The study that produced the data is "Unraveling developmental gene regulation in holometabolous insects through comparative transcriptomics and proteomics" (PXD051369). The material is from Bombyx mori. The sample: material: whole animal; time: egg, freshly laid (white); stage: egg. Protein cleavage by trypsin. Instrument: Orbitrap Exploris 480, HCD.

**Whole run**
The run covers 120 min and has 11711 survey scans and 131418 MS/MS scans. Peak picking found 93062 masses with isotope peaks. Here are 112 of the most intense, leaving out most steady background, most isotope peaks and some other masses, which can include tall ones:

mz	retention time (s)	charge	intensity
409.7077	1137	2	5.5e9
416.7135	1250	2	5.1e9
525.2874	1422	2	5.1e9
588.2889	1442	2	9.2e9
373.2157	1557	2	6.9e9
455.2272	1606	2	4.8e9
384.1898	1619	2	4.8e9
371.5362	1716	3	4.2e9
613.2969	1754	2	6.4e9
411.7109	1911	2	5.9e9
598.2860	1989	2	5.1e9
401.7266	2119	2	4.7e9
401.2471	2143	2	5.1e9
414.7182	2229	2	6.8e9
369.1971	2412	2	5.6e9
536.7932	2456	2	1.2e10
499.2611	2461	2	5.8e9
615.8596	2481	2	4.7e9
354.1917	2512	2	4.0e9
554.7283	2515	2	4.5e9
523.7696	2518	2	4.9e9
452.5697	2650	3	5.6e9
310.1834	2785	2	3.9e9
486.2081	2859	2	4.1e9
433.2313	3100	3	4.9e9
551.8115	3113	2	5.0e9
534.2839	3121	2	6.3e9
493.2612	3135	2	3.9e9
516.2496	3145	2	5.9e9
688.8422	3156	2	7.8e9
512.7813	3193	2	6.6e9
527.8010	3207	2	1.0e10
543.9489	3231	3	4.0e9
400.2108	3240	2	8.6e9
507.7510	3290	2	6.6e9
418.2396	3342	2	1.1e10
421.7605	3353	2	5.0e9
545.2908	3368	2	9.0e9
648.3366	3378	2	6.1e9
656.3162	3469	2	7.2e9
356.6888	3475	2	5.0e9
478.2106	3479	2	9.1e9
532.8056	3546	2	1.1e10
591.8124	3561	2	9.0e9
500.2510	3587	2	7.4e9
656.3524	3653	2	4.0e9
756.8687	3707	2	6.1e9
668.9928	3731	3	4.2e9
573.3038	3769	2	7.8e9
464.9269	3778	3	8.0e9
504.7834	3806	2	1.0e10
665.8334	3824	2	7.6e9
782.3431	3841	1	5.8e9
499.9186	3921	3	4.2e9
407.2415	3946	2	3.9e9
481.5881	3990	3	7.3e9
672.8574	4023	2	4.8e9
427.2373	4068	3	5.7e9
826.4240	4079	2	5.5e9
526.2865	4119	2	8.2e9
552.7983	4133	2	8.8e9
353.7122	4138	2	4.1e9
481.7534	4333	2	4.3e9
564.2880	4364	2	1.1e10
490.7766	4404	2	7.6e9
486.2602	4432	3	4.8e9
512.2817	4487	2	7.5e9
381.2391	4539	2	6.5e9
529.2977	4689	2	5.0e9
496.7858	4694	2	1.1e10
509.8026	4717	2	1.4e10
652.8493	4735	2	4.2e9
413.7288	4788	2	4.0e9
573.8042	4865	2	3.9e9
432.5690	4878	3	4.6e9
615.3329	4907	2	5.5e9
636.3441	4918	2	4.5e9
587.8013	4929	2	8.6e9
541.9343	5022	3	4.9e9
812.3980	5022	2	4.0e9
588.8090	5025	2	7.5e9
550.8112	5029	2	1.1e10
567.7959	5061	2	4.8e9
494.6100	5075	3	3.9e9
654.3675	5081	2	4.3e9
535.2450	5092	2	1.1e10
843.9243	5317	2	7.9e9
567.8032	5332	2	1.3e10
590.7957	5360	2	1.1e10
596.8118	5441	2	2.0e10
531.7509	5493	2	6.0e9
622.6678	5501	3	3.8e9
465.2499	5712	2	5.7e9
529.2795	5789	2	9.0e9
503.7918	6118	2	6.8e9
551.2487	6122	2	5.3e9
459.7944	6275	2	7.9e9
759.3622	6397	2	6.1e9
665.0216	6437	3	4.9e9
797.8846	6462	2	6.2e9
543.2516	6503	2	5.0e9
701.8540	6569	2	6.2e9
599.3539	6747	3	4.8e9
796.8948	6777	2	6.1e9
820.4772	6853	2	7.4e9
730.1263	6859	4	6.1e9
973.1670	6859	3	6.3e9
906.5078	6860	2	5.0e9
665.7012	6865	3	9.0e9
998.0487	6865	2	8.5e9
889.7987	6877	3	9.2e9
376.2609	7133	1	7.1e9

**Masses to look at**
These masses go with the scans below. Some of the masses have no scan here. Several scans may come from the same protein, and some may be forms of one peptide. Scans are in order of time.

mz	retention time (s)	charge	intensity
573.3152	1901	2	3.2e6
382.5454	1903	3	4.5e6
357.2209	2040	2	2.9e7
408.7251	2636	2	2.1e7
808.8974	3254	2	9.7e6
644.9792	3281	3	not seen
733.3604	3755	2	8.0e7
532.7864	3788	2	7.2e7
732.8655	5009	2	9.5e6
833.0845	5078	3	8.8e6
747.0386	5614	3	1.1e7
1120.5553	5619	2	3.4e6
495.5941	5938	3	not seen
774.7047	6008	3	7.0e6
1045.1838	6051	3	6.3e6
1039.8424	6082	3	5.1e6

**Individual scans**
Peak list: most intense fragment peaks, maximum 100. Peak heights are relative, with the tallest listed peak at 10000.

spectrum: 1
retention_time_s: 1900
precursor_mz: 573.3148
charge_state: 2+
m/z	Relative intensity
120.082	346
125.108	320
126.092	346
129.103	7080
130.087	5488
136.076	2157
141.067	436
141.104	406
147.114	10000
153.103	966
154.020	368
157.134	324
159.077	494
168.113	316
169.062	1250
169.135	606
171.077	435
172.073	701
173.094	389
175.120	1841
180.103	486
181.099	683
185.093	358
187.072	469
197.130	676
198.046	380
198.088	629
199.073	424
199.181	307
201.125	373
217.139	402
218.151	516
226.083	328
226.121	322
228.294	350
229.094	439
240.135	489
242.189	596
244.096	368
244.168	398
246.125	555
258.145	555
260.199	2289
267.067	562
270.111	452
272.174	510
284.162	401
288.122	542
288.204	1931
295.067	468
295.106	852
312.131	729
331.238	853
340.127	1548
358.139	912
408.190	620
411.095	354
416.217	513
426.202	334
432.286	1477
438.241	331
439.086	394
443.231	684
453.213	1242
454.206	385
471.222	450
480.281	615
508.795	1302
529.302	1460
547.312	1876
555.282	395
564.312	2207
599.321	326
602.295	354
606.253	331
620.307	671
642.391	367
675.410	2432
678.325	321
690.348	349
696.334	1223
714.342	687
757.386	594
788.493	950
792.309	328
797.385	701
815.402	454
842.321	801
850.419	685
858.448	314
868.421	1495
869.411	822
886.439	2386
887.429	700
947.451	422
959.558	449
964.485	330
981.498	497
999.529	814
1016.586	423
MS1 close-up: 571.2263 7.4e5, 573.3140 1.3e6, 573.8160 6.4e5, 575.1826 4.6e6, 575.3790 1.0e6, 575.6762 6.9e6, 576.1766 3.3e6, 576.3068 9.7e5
Ions assigned:
- y1-H2O+, 129.103
- y1-NH3+, 130.087
- y1+, 147.114
- a2+, 159.077
- b2-H2O+, 169.062
- internal GN, 172.073
- internal TA, 173.094
- b2+, 187.072
- b3-H2O+, 226.083
- internal GGN, 229.094
- y2-H2O+, 242.189
- b3+, 244.096
- y2+, 260.199
- internal DTA-H2O, 270.111
- internal DTA, 288.122
- y3+, 331.238
- b4-H2O+, 340.127
- b4+, 358.139
- internal KDTA, 416.217
- y4+, 432.286
- a5+, 443.231
- b5-H2O+, 453.213
- b5-NH3+, 454.206
- b5+, 471.222
- y9++, 480.281
- y10++, 508.795
- y5-H2O+, 529.302
- y5+, 547.312
- p-H2O++, 564.312
- b6+, 599.321
- y6+, 675.410
- b7-H2O+, 696.334
- b7+, 714.342
- y7+, 788.493
- b8-H2O+, 797.385
- b8+, 815.402
- b9-H2O+, 868.421
- b9-NH3+, 869.411
- b9+, 886.439
- y9+, 959.558
- b10-H2O+, 981.498
- b10+, 999.529
- y10+, 1016.586
Candidates:
  EGGNLKDTAIK, probability 0.99

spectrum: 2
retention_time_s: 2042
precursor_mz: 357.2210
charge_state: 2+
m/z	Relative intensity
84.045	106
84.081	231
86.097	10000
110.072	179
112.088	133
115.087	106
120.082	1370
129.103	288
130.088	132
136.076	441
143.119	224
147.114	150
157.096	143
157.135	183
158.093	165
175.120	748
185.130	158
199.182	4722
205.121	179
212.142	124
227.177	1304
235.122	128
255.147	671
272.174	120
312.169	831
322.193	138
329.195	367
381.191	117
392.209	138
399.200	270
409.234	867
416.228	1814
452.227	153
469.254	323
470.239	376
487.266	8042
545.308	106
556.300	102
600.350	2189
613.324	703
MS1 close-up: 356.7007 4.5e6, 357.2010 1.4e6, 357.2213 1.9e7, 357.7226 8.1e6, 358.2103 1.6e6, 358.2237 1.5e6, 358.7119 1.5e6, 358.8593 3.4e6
Ions assigned:
- immonium L/I, 86.097
- immonium R-NH3, 112.088
- internal LA-CO, 157.135
- y1-NH3+, 158.093
- y1+, 175.120
- internal LA, 185.130
- a2+, 199.182
- b2+, 227.177
- y2-NH3+, 255.147
- y2+, 272.174
- y3-NH3+, 312.169
- y3+, 329.195
- y4-NH3+, 399.200
- y4+, 416.228
- y5-H2O+, 469.254
- y5-NH3+, 470.239
- y5+, 487.266
- y6+, 600.350
Candidates:
  LLASGPR, probability 0.99

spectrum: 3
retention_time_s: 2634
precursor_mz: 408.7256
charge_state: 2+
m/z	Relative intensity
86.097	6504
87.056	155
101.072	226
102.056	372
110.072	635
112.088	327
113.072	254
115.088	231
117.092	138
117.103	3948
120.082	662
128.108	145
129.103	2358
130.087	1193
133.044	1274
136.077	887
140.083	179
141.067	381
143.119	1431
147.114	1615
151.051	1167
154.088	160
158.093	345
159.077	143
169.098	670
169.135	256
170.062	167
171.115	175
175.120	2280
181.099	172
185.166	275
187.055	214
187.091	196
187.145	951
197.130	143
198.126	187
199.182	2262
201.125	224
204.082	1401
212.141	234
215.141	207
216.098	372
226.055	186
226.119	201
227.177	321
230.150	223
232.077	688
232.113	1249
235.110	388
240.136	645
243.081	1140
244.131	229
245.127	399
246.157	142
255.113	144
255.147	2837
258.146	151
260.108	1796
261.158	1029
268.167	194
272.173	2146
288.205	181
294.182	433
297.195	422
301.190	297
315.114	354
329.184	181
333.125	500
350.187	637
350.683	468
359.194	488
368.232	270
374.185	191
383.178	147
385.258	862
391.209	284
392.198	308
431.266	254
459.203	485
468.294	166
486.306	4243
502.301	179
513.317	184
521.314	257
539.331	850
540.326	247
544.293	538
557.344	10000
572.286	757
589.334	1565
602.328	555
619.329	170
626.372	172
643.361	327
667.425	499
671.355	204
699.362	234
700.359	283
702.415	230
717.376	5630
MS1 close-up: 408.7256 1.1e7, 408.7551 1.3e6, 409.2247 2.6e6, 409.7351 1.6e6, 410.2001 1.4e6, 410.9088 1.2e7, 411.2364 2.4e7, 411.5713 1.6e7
Ions assigned:
- immonium L/I, 86.097
- immonium R-NH3, 112.088
- immonium C(cam), 133.044
- y1-NH3+, 158.093
- y1+, 175.120
- internal TL-CO, 187.145
- internal TL-H2O, 197.130
- internal C(+57.02)A-CO, 204.082
- internal TL, 215.141
- internal C(+57.02)A, 232.077
- a2+, 232.113
- y2-NH3+, 255.147
- b2+, 260.108
- y2+, 272.173
- internal C(+57.02)AT-H2O, 315.114
- internal C(+57.02)AT, 333.125
- y6-H2O++, 350.187
- y6++, 359.194
- y3-NH3+, 368.232
- y3+, 385.258
- y4-H2O+, 468.294
- y4+, 486.306
- y5-H2O+, 539.331
- y5+, 557.344
- y6-H2O+, 699.362
- y6+, 717.376
Candidates:
  VC(+57.02)ATLPR, probability 0.99

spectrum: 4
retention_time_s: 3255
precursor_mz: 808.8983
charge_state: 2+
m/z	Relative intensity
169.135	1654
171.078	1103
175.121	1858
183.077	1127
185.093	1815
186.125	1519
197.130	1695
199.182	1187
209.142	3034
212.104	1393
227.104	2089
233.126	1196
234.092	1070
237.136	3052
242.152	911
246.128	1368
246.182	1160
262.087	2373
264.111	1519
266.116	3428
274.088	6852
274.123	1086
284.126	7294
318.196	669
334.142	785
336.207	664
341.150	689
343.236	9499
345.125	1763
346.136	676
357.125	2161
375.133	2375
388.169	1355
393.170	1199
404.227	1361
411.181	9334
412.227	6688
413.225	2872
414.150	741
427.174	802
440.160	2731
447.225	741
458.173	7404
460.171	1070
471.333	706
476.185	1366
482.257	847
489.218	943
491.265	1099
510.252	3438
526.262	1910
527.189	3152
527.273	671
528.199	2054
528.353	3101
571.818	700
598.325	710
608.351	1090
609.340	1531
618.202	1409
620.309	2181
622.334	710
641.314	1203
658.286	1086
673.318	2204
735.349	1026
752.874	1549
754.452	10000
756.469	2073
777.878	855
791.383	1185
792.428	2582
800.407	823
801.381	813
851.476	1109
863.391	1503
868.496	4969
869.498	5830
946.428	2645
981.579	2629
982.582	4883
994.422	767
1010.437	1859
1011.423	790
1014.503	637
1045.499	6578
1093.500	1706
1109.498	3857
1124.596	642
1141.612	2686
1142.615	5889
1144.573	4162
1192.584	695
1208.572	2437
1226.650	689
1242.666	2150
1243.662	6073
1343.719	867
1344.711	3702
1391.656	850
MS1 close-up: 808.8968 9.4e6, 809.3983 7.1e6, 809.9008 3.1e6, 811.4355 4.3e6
Ions assigned:
- y2+, 246.182
- internal PEG-H2O, 266.116
- b2+, 274.088
- internal PEG, 284.126
- internal NPE, 341.150
- y3+, 343.236
- b3-H2O+, 357.125
- b3+, 375.133
- internal C(+57.02)LN, 388.169
- b4-H2O+, 458.173
- y4+, 471.333
- b4+, 476.185
- internal TC(+57.02)LN, 489.218
- y5+, 528.353
- b5-H2O+, 618.202
- y7+, 754.452
- y8-NH3+, 851.476
- y8+, 868.496
- y9+, 981.579
- y10-NH3+, 1124.596
- y10+, 1141.612
- y11+, 1242.666
- y12+, 1343.719
Candidates:
  (+42.01)-AC(+57.02)TTC(+57.02)LNPEGKPVK, probability 0.99
Likely also present: SWHVVM(+15.99)QDESTQR (2+), giving y1+ 175.121, b2+ 274.123, y3+ 404.227, b3+ 411.181, b4+ 510.252, y5+ 620.309, y7+ 863.391, y9+ 1109.498, y10+ 1208.572

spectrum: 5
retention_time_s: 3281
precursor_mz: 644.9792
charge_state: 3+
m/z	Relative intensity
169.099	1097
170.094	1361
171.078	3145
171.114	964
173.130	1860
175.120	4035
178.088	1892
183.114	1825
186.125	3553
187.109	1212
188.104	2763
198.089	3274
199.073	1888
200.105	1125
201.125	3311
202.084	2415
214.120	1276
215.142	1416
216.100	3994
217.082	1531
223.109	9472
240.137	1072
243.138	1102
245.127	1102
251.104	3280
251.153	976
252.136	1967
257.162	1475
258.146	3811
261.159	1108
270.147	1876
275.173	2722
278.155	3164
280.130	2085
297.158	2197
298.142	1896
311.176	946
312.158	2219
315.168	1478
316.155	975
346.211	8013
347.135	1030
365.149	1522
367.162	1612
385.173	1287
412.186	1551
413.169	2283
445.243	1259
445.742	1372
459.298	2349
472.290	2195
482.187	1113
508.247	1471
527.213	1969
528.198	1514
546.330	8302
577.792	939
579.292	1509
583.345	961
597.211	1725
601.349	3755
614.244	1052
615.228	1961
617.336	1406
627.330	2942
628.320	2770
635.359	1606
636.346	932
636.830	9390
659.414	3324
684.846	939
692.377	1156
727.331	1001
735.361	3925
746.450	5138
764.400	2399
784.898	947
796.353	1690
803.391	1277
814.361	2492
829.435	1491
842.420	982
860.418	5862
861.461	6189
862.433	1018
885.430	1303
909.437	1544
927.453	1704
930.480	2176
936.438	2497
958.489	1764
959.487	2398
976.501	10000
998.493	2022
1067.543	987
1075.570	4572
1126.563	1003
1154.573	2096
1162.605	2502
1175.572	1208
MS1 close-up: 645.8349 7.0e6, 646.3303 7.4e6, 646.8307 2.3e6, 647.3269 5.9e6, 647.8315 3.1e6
Ions assigned:
- a2+, 223.109
- b2+, 251.104
- y2+, 278.155
- b3-H2O+, 347.135
- b3+, 365.149
- y4+, 508.247
- y10++, 577.792
- y5+, 579.292
- y11++, 627.330
- y12++, 684.846
- y6+, 692.377
- y13++, 735.361
- y14++, 784.898
- y7+, 829.435
- y16++, 885.430
- y8+, 930.480
- y9+, 1067.543
- y10+, 1154.573
Candidates:
  YSNVTDVSHTHLATEMK, probability 0.99
Likely also present: QSVDDSISIAQK (2+), giving b2+ 216.100, y2+ 275.173, b3+ 315.168, y3+ 346.211, y4+ 459.298, y5+ 546.330, y6+ 659.414, y7+ 746.450, y9+ 976.501, y10+ 1075.570, y11+ 1162.605

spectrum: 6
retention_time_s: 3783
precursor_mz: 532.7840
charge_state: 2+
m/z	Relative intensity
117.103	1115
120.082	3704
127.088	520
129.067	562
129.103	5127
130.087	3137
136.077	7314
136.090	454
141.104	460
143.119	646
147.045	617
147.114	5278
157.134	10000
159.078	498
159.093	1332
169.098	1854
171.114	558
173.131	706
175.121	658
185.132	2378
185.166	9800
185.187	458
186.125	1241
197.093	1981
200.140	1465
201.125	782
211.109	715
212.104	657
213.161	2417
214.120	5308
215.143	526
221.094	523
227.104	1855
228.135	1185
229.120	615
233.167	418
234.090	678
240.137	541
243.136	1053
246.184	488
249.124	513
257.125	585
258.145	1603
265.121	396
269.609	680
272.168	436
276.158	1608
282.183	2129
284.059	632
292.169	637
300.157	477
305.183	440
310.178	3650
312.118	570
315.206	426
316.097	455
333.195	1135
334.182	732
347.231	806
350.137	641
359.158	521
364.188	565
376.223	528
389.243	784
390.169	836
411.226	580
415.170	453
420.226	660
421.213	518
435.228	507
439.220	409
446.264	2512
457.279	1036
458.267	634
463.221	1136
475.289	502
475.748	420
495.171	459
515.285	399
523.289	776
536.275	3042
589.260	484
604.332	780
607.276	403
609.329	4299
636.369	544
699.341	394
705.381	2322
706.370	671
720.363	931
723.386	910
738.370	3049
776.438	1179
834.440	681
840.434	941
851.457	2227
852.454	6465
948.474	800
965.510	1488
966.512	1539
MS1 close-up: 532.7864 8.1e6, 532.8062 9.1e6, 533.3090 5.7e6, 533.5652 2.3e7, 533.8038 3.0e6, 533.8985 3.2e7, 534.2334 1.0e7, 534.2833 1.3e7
Ions assigned:
- y1-H2O+, 129.103
- y1-NH3+, 130.087
- immonium Y, 136.077
- y1+, 147.114
- a2+, 186.125
- b2-NH3+, 197.093
- b2+, 214.120
- y2-H2O+, 258.145
- y2+, 276.158
- internal GLE, 300.157
- b3-NH3+, 310.178
- internal EYG, 350.137
- y3+, 389.243
- b4-NH3+, 439.220
- y4+, 446.264
- internal IEYG, 463.221
- y5+, 609.329
- y6-H2O+, 720.363
- y6+, 738.370
- y7+, 851.457
- y8-NH3+, 948.474
Candidates:
  VNIEYGLEK, probability 0.90
Likely also present: VIFTEQTVK (2+), giving b2+ 213.161, y2+ 246.184, y3+ 347.231, y4+ 475.289, y5+ 604.332, y6+ 705.381, y7+ 852.454

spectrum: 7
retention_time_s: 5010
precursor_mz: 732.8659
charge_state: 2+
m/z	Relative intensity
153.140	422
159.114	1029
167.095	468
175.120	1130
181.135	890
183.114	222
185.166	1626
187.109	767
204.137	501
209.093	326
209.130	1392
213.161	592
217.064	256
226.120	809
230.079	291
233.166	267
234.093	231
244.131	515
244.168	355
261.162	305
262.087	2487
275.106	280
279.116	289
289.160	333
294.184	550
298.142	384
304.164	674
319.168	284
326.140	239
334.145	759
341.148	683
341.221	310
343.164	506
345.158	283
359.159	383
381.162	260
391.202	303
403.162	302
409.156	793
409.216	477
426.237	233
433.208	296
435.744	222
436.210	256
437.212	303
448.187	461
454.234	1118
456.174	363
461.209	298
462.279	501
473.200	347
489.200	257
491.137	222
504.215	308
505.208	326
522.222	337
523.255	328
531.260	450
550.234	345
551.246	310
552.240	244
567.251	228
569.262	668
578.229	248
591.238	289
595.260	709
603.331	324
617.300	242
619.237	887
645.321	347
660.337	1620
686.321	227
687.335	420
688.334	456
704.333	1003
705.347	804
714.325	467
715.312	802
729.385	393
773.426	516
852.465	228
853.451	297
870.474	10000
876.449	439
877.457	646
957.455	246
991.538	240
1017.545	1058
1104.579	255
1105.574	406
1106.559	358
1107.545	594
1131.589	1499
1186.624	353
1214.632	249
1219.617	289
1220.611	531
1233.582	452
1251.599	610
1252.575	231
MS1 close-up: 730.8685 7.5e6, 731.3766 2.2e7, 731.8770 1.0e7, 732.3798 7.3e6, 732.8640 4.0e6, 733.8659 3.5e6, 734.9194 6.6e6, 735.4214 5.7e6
Ions assigned:
- a2+, 159.114
- y1+, 175.120
- b2+, 187.109
- y2+, 304.164
- b3+, 334.145
- internal IGGI, 341.221
- internal M(+15.99)NF, 409.156
- y3+, 433.208
- y8++, 435.744
- b4+, 448.187
- b5-CH4SO+, 531.260
- b5-NH3+, 578.229
- b5+, 595.260
- y6+, 660.337
- y7+, 773.426
- y8-H2O+, 852.465
- y8-NH3+, 853.451
- y8+, 870.474
- y9+, 1017.545
- y10+, 1131.589
- y11-CH4SO+, 1214.632
Candidates:
  SVM(+15.99)NFPIGGIEER, probability 0.99

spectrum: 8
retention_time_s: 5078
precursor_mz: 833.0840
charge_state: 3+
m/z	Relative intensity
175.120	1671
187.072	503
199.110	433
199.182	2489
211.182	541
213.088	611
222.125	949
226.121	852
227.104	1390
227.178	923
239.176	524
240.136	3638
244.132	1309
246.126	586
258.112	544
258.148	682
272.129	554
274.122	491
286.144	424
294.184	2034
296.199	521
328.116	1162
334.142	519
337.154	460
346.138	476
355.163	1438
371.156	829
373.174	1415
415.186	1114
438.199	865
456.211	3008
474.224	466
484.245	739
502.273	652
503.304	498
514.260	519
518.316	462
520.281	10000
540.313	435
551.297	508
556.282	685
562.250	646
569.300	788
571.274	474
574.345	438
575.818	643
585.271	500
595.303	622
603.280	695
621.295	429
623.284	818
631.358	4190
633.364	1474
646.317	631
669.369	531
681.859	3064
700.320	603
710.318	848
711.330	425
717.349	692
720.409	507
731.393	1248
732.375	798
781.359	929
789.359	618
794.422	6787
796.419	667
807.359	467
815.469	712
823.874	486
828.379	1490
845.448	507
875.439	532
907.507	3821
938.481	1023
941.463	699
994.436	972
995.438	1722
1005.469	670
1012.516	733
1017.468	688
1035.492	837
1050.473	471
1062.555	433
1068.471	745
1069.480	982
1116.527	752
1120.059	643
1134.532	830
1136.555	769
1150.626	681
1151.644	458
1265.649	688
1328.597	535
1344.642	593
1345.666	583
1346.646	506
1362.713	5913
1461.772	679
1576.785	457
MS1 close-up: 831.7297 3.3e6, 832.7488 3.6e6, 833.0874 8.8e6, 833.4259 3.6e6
Ions assigned:
- y1+, 175.120
- internal GE, 187.072
- internal PD, 213.088
- b2-H2O+, 240.136
- internal KD, 244.132
- b2+, 258.148
- internal PDD, 328.116
- internal FGE, 334.142
- b3-H2O+, 355.163
- b3+, 373.174
- internal GELD, 415.186
- b4-H2O+, 456.211
- b4+, 474.224
- y4+, 503.304
- internal DKLY, 520.281
- internal PDDKL, 569.300
- y10++, 575.818
- b5-H2O+, 603.280
- b5+, 621.295
- y6+, 631.358
- y12++, 681.859
- y13++, 731.393
- y7+, 794.422
- b7+, 807.359
- y15++, 845.448
- y8+, 907.507
- y17++, 938.481
- b9-H2O+, 1017.468
- y19++, 1062.555
- b10-H2O+, 1116.527
- y20++, 1120.059
- b10+, 1134.532
- y10+, 1150.626
- y11+, 1265.649
- b12-H2O+, 1328.597
- y12+, 1362.713
- y13+, 1461.772
Candidates:
  EKDTFGELDVPDDKLYGAQTVR isolated at M+1, probability 0.99

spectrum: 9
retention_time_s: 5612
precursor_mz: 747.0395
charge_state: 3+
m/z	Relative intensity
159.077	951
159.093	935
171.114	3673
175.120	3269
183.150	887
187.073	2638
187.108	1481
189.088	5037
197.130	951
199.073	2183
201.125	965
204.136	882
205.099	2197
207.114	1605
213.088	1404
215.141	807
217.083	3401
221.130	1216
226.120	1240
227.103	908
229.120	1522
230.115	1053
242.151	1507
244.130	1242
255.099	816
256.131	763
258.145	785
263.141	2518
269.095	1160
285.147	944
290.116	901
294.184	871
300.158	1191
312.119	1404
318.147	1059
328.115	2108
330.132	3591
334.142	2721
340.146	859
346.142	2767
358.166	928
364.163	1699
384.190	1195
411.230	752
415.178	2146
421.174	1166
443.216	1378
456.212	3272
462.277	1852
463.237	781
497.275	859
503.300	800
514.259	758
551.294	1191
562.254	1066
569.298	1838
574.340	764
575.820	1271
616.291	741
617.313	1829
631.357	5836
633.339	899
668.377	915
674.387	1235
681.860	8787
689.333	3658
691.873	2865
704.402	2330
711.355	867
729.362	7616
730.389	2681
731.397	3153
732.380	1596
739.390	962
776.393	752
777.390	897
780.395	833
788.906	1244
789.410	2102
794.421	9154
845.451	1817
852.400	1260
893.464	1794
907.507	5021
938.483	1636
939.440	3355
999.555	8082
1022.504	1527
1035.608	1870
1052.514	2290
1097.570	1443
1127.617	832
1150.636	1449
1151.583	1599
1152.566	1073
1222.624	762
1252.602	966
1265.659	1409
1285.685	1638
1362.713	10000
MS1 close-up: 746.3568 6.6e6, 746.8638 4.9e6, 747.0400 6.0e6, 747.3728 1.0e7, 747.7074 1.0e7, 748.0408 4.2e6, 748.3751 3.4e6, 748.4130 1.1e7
Ions assigned:
- y1+, 175.120
- a2+, 189.088
- b2-H2O+, 199.073
- b2+, 217.083
- internal GEL, 300.158
- internal PDD, 328.115
- internal FGE, 334.142
- b3-H2O+, 346.142
- internal ELD, 358.166
- b4+, 421.174
- internal PDDK, 456.212
- internal KLYG, 462.277
- y4+, 503.300
- internal PDDKL, 569.298
- y5+, 574.340
- y10++, 575.820
- y6+, 631.357
- y11++, 633.339
- y12++, 681.860
- y13++, 731.397
- y7-NH3+, 777.390
- y14-NH3++, 780.395
- y14++, 788.906
- y14++ 13C, 789.410
- y7+, 794.421
- y15++, 845.451
- y8+, 907.507
- y17++, 938.483
- y9+, 1035.608
- y10+, 1150.636
- y11+, 1265.659
- y12+, 1362.713
Candidates:
  DTFGELDVPDDKLYGAQTVR, probability 0.99

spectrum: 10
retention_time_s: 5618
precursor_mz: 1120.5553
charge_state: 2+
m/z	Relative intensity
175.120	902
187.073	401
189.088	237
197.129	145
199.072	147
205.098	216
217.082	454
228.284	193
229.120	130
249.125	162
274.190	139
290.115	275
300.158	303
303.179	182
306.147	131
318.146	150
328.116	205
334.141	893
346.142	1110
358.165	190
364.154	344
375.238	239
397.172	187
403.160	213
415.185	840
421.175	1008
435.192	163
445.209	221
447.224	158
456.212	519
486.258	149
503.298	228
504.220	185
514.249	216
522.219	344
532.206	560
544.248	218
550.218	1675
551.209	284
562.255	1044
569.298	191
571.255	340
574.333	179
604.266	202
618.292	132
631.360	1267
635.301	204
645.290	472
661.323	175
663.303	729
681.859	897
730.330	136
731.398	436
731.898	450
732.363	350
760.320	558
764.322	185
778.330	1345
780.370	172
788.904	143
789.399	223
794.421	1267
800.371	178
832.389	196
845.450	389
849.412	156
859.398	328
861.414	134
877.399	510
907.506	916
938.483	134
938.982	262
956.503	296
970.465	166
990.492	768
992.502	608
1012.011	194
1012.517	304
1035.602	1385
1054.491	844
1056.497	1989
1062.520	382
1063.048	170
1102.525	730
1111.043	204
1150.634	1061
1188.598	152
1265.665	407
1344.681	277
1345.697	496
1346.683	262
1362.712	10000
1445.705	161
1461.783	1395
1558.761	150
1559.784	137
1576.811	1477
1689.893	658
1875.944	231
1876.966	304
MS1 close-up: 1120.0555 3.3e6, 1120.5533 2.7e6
Ions assigned:
- y1+, 175.120
- internal GE, 187.073
- a2+, 189.088
- internal VP, 197.129
- b2-H2O+, 199.072
- internal FG, 205.098
- b2+, 217.082
- internal LD, 229.120
- internal TF, 249.125
- y2+, 274.190
- internal GEL, 300.158
- internal TFG, 306.147
- internal PDD, 328.116
- internal FGE, 334.141
- b3-H2O+, 346.142
- internal ELD, 358.165
- b3+, 364.154
- y3+, 375.238
- b4-H2O+, 403.160
- internal GELD, 415.185
- b4+, 421.175
- internal TFGE, 435.192
- internal FGEL, 447.224
- internal PDDK, 456.212
- y4+, 503.298
- a5+, 522.219
- b5-H2O+, 532.206
- b5+, 550.218
- internal PDDKL, 569.298
- y5+, 574.333
- y6+, 631.360
- b6-H2O+, 645.290
- b6+, 663.303
- y12++, 681.859
- y13++, 731.398
- y13++ 13C, 731.898
- internal PDDKLY, 732.363
- b7-H2O+, 760.320
- b7+, 778.330
- y14++, 788.904
- y14++ 13C, 789.399
- y7+, 794.421
- y15++, 845.450
- b8-H2O+, 859.398
- b8+, 877.399
- y8+, 907.506
- y17++, 938.483
- y17++ 13C, 938.982
- y18++, 1012.011
- y18++ 13C, 1012.517
- y9+, 1035.602
- p-H2O++, 1111.043
- y10+, 1150.634
- y11+, 1265.665
- y12-NH3+, 1345.697
- y12+, 1362.712
- y13+, 1461.783
- y14-NH3+, 1559.784
- y14+, 1576.811
- y15+, 1689.893
- y17+, 1875.944
Candidates:
  DTFGELDVPDDKLYGAQTVR isolated at M+1, probability 0.99

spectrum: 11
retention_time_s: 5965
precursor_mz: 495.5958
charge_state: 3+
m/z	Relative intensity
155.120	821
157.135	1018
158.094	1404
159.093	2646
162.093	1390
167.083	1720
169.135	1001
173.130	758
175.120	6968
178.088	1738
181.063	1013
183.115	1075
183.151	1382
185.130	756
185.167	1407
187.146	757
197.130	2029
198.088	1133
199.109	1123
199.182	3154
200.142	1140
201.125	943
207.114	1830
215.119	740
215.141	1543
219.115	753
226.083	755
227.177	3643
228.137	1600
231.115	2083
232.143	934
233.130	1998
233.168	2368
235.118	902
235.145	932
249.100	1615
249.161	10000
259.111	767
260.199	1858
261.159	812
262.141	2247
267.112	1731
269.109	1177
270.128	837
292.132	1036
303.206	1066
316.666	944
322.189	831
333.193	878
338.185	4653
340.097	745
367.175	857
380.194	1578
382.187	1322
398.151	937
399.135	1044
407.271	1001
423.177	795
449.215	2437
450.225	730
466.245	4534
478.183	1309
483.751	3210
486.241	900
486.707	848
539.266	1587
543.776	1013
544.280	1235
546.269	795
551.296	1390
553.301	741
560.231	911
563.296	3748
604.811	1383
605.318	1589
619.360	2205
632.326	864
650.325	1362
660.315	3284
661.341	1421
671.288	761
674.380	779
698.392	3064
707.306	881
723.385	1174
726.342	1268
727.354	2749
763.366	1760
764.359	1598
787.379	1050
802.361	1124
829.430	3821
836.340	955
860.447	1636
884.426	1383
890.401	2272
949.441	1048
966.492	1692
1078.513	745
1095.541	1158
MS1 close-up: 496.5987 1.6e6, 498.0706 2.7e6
Ions assigned:
- a2+, 249.161
- y2+, 260.199
- internal IEH, 380.194
- internal EHM, 398.151
- y3+, 407.271
- y7++, 483.751
- y8-H2O++, 539.266
- internal HMYQ, 560.231
- y9++, 604.811
- y9++ 13C, 605.318
- y10++, 661.341
- y5+, 698.392
- b6+, 787.379
- y6+, 829.430
- y7+, 966.492
- b8+, 1078.513
- y8+, 1095.541
Candidates:
  YIIEHMYQFLK, probability 0.99

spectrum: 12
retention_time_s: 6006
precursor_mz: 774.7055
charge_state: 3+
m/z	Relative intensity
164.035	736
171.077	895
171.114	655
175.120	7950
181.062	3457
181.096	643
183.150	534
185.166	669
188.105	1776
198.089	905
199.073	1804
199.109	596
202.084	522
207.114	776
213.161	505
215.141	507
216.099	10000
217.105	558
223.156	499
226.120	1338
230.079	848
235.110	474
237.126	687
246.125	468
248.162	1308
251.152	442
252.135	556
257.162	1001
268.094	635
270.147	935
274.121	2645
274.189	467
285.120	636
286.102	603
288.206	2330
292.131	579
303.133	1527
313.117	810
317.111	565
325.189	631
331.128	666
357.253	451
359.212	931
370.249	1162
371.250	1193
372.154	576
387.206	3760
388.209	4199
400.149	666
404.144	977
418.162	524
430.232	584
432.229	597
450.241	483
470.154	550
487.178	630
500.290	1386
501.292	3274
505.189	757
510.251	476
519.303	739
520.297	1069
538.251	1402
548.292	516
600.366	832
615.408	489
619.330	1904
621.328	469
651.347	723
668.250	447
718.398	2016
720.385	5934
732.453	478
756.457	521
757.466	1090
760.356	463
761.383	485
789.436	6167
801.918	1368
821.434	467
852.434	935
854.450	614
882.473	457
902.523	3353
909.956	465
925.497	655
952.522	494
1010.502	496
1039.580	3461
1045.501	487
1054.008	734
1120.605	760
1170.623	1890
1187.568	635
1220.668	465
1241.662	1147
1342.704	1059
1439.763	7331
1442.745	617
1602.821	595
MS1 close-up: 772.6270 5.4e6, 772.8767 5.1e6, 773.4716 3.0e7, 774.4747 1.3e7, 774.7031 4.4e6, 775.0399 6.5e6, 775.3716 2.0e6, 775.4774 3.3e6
Ions assigned:
- internal AV, 171.114
- y1+, 175.120
- a2+, 188.105
- b2-H2O+, 198.089
- b2-NH3+, 199.073
- internal PT, 199.109
- internal SN, 202.084
- b2+, 216.099
- b2+ 13C, 217.105
- internal HI-CO, 223.156
- internal ND, 230.079
- internal HI, 251.152
- internal PTA-H2O, 252.135
- internal PTA, 270.147
- b3-H2O+, 285.120
- b3-NH3+, 286.102
- y2+, 288.206
- b3+, 303.133
- internal NDT-H2O, 313.117
- internal SND, 317.111
- internal NDT, 331.128
- b4-H2O+, 372.154
- internal SSND, 404.144
- internal SNDT, 418.162
- b5-NH3+, 487.178
- y9++, 520.297
- internal PTAMH, 538.251
- y4+, 548.292
- y5+, 619.330
- y11++, 621.328
- y6+, 718.398
- y13++, 720.385
- y7+, 789.436
- y14++, 801.918
- y15++, 852.434
- y8+, 902.523
- y16++, 909.956
- y18++, 1010.502
- y9+, 1039.580
- y19-NH3++, 1045.501
- y19++, 1054.008
- y10+, 1170.623
- y11+, 1241.662
- y12+, 1342.704
- y13+, 1439.763
- y14+, 1602.821
Candidates:
  SQSSNDTYPTAMHIAVAMELR, probability 0.99

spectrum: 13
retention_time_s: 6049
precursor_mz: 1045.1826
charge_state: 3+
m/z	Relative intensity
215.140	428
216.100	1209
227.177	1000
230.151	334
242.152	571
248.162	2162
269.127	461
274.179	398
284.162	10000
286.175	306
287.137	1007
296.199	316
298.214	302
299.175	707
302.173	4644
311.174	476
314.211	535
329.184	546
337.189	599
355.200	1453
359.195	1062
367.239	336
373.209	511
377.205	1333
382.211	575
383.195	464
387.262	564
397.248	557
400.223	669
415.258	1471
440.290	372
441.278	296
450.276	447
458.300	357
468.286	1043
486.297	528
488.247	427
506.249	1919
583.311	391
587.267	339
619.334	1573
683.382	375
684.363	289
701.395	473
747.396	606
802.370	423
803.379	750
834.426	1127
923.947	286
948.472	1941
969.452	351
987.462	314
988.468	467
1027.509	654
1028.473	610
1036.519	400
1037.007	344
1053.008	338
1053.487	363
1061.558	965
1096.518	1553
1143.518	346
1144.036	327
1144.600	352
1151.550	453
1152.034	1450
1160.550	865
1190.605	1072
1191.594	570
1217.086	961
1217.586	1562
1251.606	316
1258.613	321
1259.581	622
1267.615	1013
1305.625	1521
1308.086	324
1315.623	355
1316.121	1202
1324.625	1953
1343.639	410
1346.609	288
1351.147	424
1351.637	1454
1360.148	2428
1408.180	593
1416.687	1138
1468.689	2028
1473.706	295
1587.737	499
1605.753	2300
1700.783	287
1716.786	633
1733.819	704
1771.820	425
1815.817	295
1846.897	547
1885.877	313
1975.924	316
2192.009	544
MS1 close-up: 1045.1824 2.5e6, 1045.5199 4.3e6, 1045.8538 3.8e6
Ions assigned:
- internal TL, 215.140
- internal NT, 216.100
- internal IL, 227.177
- y2-H2O+, 230.151
- internal LQ, 242.152
- y2+, 248.162
- internal ANT-H2O, 269.127
- a3+, 274.179
- b3-H2O+, 284.162
- internal ANT, 287.137
- internal SIL-H2O, 296.199
- internal ILA, 298.214
- internal LAN, 299.175
- b3+, 302.173
- internal NTL-H2O, 311.174
- internal SIL, 314.211
- internal NTL, 329.184
- y3-H2O+, 359.195
- y3+, 377.205
- a4+, 387.262
- b4-H2O+, 397.248
- internal LANT, 400.223
- b4+, 415.258
- a5+, 458.300
- b5-H2O+, 468.286
- b5+, 486.297
- y4-H2O+, 488.247
- y4+, 506.249
- b6-NH3+, 583.311
- y5+, 619.334
- b7-H2O+, 683.382
- b7-NH3+, 684.363
- b7+, 701.395
- y6+, 747.396
- y13++, 803.379
- y7+, 834.426
- y15++, 923.947
- y8+, 948.472
- y16++, 988.468
- b18-NH3++, 1028.473
- b18++, 1037.007
- y17++, 1053.008
- y9+, 1061.558
- y18++, 1096.518
- y19-H2O++, 1151.550
- y19-NH3++, 1152.034
- y19++, 1160.550
- y10+, 1190.605
- y20++, 1217.086
- y20++ 13C, 1217.586
- y21-H2O++, 1258.613
- y21++, 1267.615
- y11+, 1305.625
- y22-H2O++, 1315.623
- y22-NH3++, 1316.121
- y22++, 1324.625
- y23-H2O++, 1351.147
- y23-NH3++, 1351.637
- y23++, 1360.148
- y24-NH3++, 1408.180
- y24++, 1416.687
- y12+, 1468.689
- y13-H2O+, 1587.737
- y13+, 1605.753
- y14-NH3+, 1716.786
- y14+, 1733.819
- y15+, 1846.897
- y16+, 1975.924
- y18+, 2192.009
Candidates:
  TSILANTLQSEELQHYDEINSQLEETK, probability 0.99

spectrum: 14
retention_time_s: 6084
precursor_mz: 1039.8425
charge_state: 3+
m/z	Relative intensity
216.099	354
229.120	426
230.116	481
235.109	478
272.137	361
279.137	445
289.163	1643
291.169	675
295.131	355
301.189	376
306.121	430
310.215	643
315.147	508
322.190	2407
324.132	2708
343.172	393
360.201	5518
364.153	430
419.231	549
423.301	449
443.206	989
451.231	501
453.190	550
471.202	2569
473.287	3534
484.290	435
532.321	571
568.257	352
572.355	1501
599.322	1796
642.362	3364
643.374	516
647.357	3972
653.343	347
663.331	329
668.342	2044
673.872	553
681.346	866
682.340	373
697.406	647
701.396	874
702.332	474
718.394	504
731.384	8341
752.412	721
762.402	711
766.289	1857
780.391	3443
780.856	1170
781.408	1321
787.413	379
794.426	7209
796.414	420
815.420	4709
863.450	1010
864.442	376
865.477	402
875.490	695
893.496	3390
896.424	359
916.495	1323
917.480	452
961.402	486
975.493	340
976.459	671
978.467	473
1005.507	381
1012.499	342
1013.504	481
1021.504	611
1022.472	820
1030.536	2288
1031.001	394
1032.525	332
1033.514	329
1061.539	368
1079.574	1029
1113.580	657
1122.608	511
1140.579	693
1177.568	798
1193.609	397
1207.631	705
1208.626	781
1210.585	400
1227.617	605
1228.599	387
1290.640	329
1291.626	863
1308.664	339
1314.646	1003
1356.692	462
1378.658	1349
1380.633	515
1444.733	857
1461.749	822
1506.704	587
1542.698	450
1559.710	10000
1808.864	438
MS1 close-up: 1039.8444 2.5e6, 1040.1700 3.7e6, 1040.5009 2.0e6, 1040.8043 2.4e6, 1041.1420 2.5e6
Ions assigned:
- y2-NH3+, 272.137
- y2+, 289.163
- b3-H2O+, 306.121
- internal PLV, 310.215
- b3+, 324.132
- y3-NH3+, 343.172
- y3+, 360.201
- internal PLVI, 423.301
- a4+, 443.206
- b4-H2O+, 453.190
- b4+, 471.202
- y4+, 473.287
- b5+, 568.257
- y5+, 572.355
- a6+, 653.343
- b6-H2O+, 663.331
- b6+, 681.346
- y6+, 701.396
- b7-H2O+, 762.402
- b8-H2O+, 875.490
- b8+, 893.496
- y8+, 916.495
- y9-NH3+, 1013.504
- y9+, 1030.536
- p-H2O+++, 1033.514
- b9+, 1079.574
- y10+, 1177.568
- b10+, 1207.631
- b10+ 13C, 1208.626
- y11-CH4SO+, 1227.617
- y11+, 1291.626
- b11+, 1308.664
- y24-H2O++, 1314.646
- y12+, 1378.658
- y13+, 1506.704
- b17-NH3+, 1808.864
Candidates:
  EGHFPLVIWQTGSGTQSNM(+15.99)NTNEVIANR isolated at M+1, probability 0.99

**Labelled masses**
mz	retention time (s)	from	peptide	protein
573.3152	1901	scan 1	EGGNLKDTAIK	fumarate hydratase (A0A8R2M2L1)
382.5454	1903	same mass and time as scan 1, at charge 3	EGGNLKDTAIK	fumarate hydratase (A0A8R2M2L1)
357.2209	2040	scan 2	LLASGPR	fumarate hydratase (A0A8R2M2L1)
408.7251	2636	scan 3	VC(+57.02)ATLPR	fumarate hydratase (A0A8R2M2L1)
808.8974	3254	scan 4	(+42.01)-AC(+57.02)TTC(+57.02)LNPEGKPVK	fumarate hydratase (A0A8R2M2L1)
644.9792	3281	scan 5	YSNVTDVSHTHLATEMK	Endoplasmic reticulum transmembrane protein (Q2F602)
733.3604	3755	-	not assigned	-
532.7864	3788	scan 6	VNIEYGLEK	fumarate hydratase (A0A8R2M2L1)
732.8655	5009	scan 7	SVM(+15.99)NFPIGGIEER	fumarate hydratase (A0A8R2M2L1)
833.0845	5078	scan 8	EKDTFGELDVPDDKLYGAQTVR isolated at M+1	fumarate hydratase (A0A8R2M2L1)
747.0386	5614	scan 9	DTFGELDVPDDKLYGAQTVR	fumarate hydratase (A0A8R2M2L1)
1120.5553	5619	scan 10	DTFGELDVPDDKLYGAQTVR isolated at M+1	fumarate hydratase (A0A8R2M2L1)
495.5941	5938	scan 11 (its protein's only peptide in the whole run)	YIIEHMYQFLK	Uncharacterized protein (A0A8R2R3R0) (rests on one peptide)
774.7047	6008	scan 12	SQSSNDTYPTAMHIAVAMELR	fumarate hydratase (A0A8R2M2L1)
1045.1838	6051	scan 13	TSILANTLQSEELQHYDEINSQLEETK	Endoplasmic reticulum transmembrane protein (Q2F602)
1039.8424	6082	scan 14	EGHFPLVIWQTGSGTQSNM(+15.99)NTNEVIANR isolated at M+1	fumarate hydratase (A0A8R2M2L1)

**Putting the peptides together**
- Scans 1, 2, 3, 4, 6, 7, 8, 9, 10, 12 and 14: 10 peptides of fumarate hydratase (A0A8R2M2L1). These scans cover residues 2-15, 19-53, 72-80, 101-128, 152-172, 230-236, 312-318 and 446-456 of its 478 residues.
- Scans 5 and 13: 2 peptides of Endoplasmic reticulum transmembrane protein (692879, Q2F602). These scans cover residues 73-89 and 147-173 of its 210 residues.